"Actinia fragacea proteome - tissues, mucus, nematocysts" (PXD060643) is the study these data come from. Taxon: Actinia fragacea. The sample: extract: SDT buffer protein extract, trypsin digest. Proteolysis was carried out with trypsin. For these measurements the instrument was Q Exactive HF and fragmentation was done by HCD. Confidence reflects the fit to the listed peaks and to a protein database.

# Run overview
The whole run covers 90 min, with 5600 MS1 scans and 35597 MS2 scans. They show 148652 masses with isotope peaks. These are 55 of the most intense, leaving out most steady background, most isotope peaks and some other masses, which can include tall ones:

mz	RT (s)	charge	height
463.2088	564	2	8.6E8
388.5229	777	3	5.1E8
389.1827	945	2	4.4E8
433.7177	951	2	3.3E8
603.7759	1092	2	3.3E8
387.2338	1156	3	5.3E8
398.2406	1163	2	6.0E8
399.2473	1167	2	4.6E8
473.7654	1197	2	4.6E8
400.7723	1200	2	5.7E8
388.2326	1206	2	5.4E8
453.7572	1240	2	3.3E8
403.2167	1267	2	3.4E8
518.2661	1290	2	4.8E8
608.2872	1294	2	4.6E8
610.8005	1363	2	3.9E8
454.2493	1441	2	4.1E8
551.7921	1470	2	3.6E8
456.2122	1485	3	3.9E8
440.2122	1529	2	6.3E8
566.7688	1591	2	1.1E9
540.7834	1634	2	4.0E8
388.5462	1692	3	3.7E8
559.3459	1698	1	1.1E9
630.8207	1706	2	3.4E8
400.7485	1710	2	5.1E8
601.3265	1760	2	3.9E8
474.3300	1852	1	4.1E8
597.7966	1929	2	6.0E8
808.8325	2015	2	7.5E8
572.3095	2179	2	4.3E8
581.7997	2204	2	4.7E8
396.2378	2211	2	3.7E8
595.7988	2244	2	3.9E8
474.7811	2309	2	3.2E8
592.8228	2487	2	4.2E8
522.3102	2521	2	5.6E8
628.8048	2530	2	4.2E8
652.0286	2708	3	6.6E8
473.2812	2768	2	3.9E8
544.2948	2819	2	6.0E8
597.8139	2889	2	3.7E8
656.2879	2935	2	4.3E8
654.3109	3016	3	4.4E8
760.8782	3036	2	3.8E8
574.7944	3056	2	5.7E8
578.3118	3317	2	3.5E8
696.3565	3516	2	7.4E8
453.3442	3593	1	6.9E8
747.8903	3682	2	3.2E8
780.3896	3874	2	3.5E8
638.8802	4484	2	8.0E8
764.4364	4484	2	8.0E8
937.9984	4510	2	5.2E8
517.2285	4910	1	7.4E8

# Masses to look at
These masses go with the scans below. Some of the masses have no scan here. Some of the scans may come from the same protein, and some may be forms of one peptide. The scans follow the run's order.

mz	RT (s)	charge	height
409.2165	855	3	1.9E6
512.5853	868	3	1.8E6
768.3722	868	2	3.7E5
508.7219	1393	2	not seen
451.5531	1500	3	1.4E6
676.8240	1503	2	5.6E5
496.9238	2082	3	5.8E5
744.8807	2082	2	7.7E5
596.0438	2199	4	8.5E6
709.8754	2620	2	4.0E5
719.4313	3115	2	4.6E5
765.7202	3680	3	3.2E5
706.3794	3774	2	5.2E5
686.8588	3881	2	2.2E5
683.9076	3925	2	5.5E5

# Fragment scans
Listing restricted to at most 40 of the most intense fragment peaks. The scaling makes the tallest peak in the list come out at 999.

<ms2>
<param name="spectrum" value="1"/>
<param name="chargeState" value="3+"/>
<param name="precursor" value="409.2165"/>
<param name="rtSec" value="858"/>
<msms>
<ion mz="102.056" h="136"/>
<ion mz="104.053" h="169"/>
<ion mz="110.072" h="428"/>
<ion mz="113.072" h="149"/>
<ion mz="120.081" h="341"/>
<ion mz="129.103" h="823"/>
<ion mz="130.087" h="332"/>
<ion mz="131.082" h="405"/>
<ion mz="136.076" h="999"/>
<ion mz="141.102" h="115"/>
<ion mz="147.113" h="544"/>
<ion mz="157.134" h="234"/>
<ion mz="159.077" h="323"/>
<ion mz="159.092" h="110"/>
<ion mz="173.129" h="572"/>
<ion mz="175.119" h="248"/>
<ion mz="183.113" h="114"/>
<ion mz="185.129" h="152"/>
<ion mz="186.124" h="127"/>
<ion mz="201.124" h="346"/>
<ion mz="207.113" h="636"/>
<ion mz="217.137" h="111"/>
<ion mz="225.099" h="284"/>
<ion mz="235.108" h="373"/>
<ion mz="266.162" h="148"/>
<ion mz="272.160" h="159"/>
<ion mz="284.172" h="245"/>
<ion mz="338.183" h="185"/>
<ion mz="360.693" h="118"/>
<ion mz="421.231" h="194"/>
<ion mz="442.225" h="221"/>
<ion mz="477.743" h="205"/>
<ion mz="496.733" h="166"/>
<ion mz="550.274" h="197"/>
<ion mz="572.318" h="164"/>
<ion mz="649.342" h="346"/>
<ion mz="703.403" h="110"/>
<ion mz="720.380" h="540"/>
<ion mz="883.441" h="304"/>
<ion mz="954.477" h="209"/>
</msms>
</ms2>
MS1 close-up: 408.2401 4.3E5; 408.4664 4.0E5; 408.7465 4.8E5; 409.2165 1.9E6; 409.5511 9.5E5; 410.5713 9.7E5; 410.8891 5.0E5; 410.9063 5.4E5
Best match: ASLAYAVEHHK (99%)
Peak assignments: Imm-E at 102.056; Imm-H at 110.072; y(1)-H2O at 129.103; y(1)-NH3 at 130.087; a(2) at 131.082; Imm-Y at 136.076; y(1) at 147.113; int LA-CO at 157.134; b(2) at 159.077; int SL-CO at 173.129; int SL-H2O at 183.113; int LA at 185.129; int SL at 201.124; int AY-CO at 207.113; int AY at 235.108; y(2)-H2O at 266.162; b(3) at 272.160; y(2) at 284.172; y(6)^2 at 360.693; y(3) at 421.231; y(7)^2 at 442.225; y(8)^2 at 477.743; y(4) at 550.274; y(5) at 649.342; y(6) at 720.380; y(7) at 883.441; y(8) at 954.477

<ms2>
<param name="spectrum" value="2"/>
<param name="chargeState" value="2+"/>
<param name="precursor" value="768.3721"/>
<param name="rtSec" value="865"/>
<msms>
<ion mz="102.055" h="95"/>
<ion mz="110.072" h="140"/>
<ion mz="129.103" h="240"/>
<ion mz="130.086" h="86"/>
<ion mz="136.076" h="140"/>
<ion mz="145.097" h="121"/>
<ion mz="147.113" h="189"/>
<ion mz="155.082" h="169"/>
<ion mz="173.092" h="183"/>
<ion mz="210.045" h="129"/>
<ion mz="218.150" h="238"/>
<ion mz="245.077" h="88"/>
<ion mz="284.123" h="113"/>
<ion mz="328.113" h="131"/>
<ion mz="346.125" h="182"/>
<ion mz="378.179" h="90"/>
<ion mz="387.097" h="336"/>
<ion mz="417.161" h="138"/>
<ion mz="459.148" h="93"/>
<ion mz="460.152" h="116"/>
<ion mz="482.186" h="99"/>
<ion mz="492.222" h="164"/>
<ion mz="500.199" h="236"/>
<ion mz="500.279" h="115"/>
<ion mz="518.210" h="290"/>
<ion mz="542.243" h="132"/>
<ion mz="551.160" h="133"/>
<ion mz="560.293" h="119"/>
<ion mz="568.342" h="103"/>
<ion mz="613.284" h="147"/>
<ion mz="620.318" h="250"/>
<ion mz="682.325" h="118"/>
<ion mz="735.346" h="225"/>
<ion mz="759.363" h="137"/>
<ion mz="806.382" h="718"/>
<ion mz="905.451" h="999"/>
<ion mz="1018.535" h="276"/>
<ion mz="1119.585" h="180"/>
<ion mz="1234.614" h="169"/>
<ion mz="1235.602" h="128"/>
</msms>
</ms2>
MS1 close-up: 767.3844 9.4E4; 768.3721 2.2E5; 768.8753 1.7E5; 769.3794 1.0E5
Best match: ATEDTIVADKNC[+57.0215]AK (99%)
Peak assignments: Imm-E at 102.055; y(1)-H2O at 129.103; y(1)-NH3 at 130.086; a(2) at 145.097; y(1) at 147.113; b(2)-H2O at 155.082; b(2) at 173.092; y(2) at 218.150; int ED at 245.077; b(3)-H2O at 284.123; int TED-H2O at 328.113; int TED at 346.125; y(3) at 378.179; b(4) at 417.161; y(4) at 492.222; b(5)-H2O at 500.199; b(5) at 518.210; y(10)^2 at 560.293; b(6)-H2O at 613.284; y(5) at 620.318; y(12)^2 at 682.325; y(6) at 735.346; parent-H2O^2 at 759.363; y(7) at 806.382; y(8) at 905.451; y(9) at 1018.535; y(10) at 1119.585; y(11) at 1234.614

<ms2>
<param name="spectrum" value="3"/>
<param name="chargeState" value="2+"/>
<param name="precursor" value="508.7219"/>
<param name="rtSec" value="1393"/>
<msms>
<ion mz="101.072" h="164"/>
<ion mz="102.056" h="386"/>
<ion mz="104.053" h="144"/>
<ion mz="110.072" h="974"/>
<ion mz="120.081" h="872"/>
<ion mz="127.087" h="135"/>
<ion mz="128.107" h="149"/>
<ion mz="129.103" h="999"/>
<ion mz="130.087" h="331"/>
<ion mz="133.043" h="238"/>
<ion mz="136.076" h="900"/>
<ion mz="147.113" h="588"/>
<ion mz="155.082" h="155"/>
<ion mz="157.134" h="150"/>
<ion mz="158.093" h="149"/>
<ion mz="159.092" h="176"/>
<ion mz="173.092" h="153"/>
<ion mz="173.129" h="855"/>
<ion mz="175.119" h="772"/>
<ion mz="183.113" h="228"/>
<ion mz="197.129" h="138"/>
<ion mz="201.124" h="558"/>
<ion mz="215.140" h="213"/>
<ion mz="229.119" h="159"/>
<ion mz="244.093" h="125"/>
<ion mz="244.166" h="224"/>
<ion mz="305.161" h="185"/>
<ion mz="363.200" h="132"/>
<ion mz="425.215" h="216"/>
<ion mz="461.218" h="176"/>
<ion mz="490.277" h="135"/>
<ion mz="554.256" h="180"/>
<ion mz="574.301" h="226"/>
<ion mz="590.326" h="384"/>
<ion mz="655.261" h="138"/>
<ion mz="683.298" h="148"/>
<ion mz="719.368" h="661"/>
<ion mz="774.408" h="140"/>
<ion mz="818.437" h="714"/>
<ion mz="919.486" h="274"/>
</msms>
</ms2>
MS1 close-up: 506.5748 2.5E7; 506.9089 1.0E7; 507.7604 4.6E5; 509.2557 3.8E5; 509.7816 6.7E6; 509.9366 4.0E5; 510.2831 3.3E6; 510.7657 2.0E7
Best match: EGFEESYR (80%)
Peak assignments: a(1) at 102.056; Imm-F at 120.081; Imm-Y at 136.076; y(1)-NH3 at 158.093; y(1) at 175.119; y(3) at 425.215; y(4) at 554.256; y(5) at 683.298

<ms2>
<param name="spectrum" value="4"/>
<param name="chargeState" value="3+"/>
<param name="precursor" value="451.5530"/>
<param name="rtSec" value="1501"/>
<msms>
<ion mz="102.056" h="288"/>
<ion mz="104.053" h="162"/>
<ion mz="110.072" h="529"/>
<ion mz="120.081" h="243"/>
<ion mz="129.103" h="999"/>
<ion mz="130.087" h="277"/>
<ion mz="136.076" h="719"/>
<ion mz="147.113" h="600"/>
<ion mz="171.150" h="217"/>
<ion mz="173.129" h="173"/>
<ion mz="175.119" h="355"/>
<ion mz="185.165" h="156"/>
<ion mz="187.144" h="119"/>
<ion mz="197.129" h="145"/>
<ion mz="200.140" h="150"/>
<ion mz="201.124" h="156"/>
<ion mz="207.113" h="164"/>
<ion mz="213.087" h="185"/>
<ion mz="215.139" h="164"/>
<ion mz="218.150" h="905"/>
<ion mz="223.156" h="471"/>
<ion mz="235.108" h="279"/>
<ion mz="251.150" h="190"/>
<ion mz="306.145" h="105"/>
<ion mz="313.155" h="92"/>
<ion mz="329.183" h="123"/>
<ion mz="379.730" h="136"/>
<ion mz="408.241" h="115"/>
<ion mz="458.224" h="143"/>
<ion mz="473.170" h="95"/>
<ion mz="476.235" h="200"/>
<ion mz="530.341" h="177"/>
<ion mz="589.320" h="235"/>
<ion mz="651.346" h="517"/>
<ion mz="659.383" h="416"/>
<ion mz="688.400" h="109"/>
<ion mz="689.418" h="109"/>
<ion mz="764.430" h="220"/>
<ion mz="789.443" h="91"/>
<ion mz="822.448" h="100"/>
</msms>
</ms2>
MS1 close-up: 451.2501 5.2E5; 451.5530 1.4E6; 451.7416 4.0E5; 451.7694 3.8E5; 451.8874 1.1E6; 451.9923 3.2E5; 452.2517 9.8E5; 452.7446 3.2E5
Best match: YKPDMELEEAK (90%)
Peak assignments: Imm-E at 102.056; Imm-M at 104.053; y(1)-H2O at 129.103; y(1)-NH3 at 130.087; Imm-Y at 136.076; y(1) at 147.113; y(2)-H2O at 200.140; y(2)-NH3 at 201.124; y(2) at 218.150; y(3)-H2O at 329.183; y(4)-H2O at 458.224; int PDME at 473.170; y(4) at 476.235; y(5) at 589.320

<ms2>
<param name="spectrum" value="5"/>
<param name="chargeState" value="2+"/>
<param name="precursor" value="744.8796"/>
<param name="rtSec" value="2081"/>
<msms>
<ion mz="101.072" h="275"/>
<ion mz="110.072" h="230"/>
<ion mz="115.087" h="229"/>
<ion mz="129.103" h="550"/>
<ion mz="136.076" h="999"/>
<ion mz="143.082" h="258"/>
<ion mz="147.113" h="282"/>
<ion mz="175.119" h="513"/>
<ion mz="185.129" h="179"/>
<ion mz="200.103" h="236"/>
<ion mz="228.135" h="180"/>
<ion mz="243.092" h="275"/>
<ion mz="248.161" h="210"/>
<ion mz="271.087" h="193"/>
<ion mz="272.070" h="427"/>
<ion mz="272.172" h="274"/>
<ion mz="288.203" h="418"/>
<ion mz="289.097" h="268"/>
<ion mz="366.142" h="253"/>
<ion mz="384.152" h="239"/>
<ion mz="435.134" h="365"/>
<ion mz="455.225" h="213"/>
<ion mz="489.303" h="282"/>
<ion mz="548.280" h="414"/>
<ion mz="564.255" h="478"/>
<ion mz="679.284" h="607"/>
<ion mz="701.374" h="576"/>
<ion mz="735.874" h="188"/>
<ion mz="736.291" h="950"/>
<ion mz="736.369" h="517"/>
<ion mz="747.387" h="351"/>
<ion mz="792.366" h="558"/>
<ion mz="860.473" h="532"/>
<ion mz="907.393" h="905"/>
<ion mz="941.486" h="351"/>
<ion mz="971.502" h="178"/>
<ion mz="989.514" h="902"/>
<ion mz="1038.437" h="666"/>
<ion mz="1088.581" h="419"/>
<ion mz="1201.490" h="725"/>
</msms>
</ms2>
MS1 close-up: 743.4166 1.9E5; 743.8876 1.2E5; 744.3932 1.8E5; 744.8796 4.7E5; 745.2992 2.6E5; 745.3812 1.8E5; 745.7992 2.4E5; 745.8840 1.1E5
Best match: AAGSNVELEELQTK (99%)
Peak assignments: Imm-Q at 101.072; a(2) at 115.087; y(1)-H2O at 129.103; b(2) at 143.082; y(1) at 147.113; b(3) at 200.103; y(2) at 248.161; b(5)-NH3 at 384.152; y(4) at 489.303; parent-H2O^2 at 735.874; parent-NH3^2 at 736.369; y(6) at 747.387; y(7) at 860.473; y(8)-H2O at 971.502; y(8) at 989.514; y(9) at 1088.581

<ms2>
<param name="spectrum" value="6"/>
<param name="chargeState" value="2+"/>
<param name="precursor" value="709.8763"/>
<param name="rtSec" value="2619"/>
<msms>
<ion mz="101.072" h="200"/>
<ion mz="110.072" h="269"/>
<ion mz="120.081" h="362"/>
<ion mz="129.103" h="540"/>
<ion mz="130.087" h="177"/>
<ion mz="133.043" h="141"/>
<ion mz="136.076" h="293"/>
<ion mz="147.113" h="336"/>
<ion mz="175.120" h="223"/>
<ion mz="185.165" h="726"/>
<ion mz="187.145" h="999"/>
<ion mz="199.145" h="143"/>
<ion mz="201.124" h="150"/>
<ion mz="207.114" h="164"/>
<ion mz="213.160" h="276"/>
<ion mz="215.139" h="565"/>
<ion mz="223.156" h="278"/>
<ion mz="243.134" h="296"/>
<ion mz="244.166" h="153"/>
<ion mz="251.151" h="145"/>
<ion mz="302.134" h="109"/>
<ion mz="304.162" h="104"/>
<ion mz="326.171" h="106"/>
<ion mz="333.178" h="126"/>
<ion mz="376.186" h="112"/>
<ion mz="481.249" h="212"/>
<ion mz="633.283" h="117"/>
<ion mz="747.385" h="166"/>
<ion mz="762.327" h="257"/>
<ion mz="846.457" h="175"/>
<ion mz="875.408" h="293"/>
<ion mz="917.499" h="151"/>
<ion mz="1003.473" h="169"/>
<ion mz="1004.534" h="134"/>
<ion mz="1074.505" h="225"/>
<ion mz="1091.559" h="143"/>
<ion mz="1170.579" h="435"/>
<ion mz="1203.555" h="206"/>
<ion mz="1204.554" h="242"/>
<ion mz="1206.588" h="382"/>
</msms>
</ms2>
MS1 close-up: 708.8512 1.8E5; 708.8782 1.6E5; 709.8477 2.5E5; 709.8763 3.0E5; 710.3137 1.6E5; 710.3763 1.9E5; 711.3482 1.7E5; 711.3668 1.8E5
Best match: LVDSSAVEQELTK (99%)
Peak assignments: Imm-Q at 101.072; y(1)-H2O at 129.103; y(1)-NH3 at 130.087; y(1) at 147.113; a(2) at 185.165; b(2) at 213.160; int VDS at 302.134; y(6) at 747.385; y(7) at 846.457; y(8) at 917.499; y(9) at 1004.534; y(10) at 1091.559; y(11) at 1206.588
Likely interfering peptide: TLEAQLEEAEER/2 at m/z 709.34, with y(1) at 175.120; b(2) at 215.139; y(2) at 304.162; y(5) at 633.283; y(6) at 762.327; y(7) at 875.408; y(8) at 1003.473; y(9) at 1074.505; y(10) at 1203.555

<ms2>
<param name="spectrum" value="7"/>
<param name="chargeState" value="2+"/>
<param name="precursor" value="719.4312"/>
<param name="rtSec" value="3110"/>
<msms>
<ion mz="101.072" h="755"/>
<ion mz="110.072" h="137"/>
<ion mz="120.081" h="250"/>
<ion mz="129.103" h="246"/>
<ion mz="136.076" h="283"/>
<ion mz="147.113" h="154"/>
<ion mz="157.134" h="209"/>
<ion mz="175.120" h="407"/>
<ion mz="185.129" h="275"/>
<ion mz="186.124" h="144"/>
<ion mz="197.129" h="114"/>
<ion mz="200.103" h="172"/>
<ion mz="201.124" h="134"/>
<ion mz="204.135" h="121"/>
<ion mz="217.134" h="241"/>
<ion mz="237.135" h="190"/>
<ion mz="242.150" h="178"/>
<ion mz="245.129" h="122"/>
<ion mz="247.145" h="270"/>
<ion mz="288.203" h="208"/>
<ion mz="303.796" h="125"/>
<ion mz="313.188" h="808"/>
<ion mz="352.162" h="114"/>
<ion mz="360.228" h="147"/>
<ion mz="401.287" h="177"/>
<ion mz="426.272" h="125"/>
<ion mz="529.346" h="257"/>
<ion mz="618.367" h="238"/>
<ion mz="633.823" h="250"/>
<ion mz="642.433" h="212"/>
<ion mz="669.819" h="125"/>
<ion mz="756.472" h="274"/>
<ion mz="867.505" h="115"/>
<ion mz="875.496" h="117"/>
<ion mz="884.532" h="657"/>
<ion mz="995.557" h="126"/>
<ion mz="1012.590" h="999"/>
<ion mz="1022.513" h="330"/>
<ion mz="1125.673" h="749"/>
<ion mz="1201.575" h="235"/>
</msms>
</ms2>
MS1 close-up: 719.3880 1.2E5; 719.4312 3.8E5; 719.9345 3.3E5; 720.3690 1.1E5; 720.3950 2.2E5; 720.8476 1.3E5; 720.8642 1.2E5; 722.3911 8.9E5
Best match: IAQLQQNLQLLR (99%)
Peak assignments: Imm-Q at 101.072; a(2) at 157.134; y(1) at 175.120; b(2) at 185.129; int AQ at 200.103; int QL at 242.150; y(2) at 288.203; b(3) at 313.188; y(3) at 401.287; b(4) at 426.272; y(4) at 529.346; y(5) at 642.433; y(6) at 756.472; y(7)-NH3 at 867.505; y(7) at 884.532; y(8)-NH3 at 995.557; y(8) at 1012.590; y(9) at 1125.673

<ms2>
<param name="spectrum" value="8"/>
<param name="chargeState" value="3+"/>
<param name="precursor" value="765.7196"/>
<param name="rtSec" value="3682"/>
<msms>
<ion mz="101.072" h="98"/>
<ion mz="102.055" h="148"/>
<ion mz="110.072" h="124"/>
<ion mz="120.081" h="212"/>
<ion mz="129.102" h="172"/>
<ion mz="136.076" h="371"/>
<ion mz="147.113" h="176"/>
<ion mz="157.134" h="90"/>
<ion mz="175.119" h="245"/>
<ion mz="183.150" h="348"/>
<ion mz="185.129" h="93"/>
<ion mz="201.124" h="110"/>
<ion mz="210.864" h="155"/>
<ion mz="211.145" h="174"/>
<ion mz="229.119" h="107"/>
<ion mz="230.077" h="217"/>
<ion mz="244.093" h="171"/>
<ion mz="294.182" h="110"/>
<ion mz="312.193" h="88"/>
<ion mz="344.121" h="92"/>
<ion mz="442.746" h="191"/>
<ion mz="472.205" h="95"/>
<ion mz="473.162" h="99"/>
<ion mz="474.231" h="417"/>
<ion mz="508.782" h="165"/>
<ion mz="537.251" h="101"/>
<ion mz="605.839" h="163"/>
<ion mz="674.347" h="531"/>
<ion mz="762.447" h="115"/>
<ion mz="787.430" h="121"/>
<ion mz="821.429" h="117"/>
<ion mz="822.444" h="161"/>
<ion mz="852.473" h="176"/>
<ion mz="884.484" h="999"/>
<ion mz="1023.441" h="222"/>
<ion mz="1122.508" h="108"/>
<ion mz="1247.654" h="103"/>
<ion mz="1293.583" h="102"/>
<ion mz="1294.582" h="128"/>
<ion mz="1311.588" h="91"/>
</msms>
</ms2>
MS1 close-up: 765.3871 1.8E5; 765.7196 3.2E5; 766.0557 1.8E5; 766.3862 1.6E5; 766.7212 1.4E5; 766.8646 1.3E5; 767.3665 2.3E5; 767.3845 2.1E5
Best match: unidentified

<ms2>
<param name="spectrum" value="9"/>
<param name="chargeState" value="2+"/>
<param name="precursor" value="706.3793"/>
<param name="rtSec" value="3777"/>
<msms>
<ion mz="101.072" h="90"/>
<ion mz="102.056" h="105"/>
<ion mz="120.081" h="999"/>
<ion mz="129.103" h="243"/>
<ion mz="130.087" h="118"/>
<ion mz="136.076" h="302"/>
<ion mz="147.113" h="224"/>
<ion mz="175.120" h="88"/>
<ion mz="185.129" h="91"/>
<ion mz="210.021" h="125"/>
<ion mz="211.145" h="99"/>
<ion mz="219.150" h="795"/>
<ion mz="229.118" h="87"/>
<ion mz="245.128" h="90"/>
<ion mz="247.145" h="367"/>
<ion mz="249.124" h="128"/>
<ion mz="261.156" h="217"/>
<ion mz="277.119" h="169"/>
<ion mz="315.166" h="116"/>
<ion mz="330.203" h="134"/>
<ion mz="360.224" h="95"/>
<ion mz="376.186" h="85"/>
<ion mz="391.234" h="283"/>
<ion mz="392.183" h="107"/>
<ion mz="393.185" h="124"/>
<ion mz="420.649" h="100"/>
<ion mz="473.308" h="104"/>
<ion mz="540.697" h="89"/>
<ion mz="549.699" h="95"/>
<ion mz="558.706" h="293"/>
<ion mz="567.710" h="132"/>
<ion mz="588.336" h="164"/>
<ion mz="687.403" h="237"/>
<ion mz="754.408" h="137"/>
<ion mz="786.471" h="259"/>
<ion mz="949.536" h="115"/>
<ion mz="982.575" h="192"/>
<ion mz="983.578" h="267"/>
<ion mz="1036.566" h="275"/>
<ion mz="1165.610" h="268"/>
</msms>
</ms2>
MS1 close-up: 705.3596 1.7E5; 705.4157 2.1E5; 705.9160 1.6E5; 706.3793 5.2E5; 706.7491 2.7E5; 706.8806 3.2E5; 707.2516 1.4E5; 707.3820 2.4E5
Best match: VFESYVVDLVNK (99%)
Peak assignments: Imm-E at 102.056; Imm-F at 120.081; y(1)-H2O at 129.103; y(1)-NH3 at 130.087; Imm-Y at 136.076; y(1) at 147.113; a(2) at 219.150; int DL at 229.118; b(2) at 247.145; int FE-CO at 249.124; y(2) at 261.156; int FE at 277.119; y(3) at 360.224; b(3) at 376.186; y(4) at 473.308; y(5) at 588.336; y(6) at 687.403; y(7) at 786.471; y(8) at 949.536; y(9) at 1036.566; y(10) at 1165.610

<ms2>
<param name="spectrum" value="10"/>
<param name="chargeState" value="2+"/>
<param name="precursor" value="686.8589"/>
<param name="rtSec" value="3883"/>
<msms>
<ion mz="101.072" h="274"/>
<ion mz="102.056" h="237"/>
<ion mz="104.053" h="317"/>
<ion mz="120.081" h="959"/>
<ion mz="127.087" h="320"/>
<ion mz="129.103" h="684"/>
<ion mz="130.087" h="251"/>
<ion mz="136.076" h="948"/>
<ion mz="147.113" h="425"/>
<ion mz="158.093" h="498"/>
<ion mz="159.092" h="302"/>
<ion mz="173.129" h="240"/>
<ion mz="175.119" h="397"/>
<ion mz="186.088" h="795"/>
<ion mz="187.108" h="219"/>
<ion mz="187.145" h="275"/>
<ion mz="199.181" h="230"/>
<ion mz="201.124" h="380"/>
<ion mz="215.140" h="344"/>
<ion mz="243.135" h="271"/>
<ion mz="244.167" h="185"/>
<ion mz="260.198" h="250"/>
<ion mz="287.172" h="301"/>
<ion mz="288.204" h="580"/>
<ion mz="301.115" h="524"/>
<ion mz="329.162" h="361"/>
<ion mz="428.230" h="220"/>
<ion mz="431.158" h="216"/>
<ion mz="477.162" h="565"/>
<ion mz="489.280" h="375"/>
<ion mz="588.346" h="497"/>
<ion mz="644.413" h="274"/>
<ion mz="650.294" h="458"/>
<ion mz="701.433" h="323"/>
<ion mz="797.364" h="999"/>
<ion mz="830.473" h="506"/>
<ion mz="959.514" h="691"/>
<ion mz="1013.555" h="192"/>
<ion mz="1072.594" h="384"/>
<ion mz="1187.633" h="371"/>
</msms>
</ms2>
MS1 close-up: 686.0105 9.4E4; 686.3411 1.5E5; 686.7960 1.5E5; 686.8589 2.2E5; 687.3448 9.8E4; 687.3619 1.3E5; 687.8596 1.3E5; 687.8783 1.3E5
Best match: NADLEEIVSNLR (99%)
Peak assignments: Imm-E at 102.056; a(2) at 158.093; y(1) at 175.119; b(2) at 186.088; y(2) at 288.204; b(3) at 301.115; y(4) at 489.280; y(5) at 588.346; y(6) at 701.433; y(7) at 830.473; y(8) at 959.514; y(9) at 1072.594; y(10) at 1187.633

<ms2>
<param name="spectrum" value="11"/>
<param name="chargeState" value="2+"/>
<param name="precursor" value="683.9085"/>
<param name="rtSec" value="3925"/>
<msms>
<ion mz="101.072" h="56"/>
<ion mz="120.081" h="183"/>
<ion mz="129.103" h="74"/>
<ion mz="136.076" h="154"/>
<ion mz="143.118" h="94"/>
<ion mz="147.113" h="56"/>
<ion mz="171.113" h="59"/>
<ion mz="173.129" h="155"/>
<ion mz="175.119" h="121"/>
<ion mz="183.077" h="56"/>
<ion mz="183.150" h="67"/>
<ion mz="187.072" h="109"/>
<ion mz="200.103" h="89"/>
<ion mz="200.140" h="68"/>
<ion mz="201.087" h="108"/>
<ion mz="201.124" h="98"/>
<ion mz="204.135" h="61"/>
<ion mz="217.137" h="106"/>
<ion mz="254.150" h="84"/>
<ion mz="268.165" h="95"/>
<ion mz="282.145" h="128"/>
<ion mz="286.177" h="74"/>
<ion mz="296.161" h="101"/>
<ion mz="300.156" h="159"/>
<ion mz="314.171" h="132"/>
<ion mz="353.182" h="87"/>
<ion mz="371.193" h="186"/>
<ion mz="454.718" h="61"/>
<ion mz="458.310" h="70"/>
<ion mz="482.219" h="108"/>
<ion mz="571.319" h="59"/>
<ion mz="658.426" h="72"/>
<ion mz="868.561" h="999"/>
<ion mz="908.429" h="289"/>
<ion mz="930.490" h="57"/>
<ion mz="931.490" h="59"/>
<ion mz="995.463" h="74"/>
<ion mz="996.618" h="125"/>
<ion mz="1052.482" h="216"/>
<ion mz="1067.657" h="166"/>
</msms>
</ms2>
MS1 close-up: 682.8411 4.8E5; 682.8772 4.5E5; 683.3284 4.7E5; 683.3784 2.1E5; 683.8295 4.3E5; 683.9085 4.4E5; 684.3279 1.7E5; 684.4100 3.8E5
Best match: EGIAQPISLGLLR (99%)
Peak assignments: Imm-Q at 101.072; int GI-CO at 143.118; int GI at 171.113; int IS-CO at 173.129; y(1) at 175.119; b(2) at 187.072; int AQ at 200.103; int IS at 201.124; b(3)-H2O at 282.145; b(3) at 300.156; b(4)-H2O at 353.182; b(4) at 371.193; y(4) at 458.310; y(6) at 658.426; y(8) at 868.561; y(9) at 996.618; y(10) at 1067.657

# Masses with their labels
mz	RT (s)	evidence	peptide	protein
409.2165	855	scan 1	ASLAYAVEHHK	Vacuolar protein sorting-associated protein 13A-like (A0A6P8HSY8)
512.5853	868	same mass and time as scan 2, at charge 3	ATEDTIVADKNC[+57.0215]AK	Proteasome subunit beta (A0A6P8I530)
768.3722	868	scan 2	ATEDTIVADKNC[+57.0215]AK	Proteasome subunit beta (A0A6P8I530)
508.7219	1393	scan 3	EGFEESYR (uncertain)	Golgin subfamily B member 1-like isoform X1 (A0A6P8IUF8), if the peptide is right
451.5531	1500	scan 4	YKPDMELEEAK	Proteasome subunit beta (A0A6P8I530)
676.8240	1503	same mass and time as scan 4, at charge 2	YKPDMELEEAK	Proteasome subunit beta (A0A6P8I530)
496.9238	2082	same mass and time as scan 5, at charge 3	AAGSNVELEELQTK	Golgin subfamily B member 1-like isoform X1 (A0A6P8IUF8)
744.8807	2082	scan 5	AAGSNVELEELQTK	Golgin subfamily B member 1-like isoform X1 (A0A6P8IUF8)
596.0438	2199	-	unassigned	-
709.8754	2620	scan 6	LVDSSAVEQELTK	Golgin subfamily B member 1-like isoform X1 (A0A6P8IUF8)
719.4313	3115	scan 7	IAQLQQNLQLLR	Golgin subfamily B member 1-like isoform X1 (A0A6P8IUF8)
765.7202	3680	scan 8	unassigned	-
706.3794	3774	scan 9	VFESYVVDLVNK	Vacuolar protein sorting-associated protein 13A-like (A0A6P8HSY8)
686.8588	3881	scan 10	NADLEEIVSNLR	Golgin subfamily B member 1-like isoform X1 (A0A6P8IUF8)
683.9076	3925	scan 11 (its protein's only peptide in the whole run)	EGIAQPISLGLLR	Glutathione synthetase (A0A6P8IJH5) (rests on one peptide)

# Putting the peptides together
- Scans 1 and 9: 2 peptides of Vacuolar protein sorting-associated protein 13A-like (LOC116294988, A0A6P8HSY8, Actinia tenebrosa). These scans cover residues 2-13 and 650-660 of its 3641 residues.
- Scans 2 and 4: 2 peptides of Proteasome subunit beta (LOC116296187, A0A6P8I530, Actinia tenebrosa). These scans cover residues 62-75 and 184-194 of its 279 residues.
- Scans 5, 6, 7 and 10: 4 peptides of Golgin subfamily B member 1-like isoform X1 (LOC116305012, A0A6P8IUF8, Actinia tenebrosa). These scans cover residues 1194-1205, 1454-1466, 2266-2279 and 4751-4762 of its 5501 residues. Scan 3 may belong here too.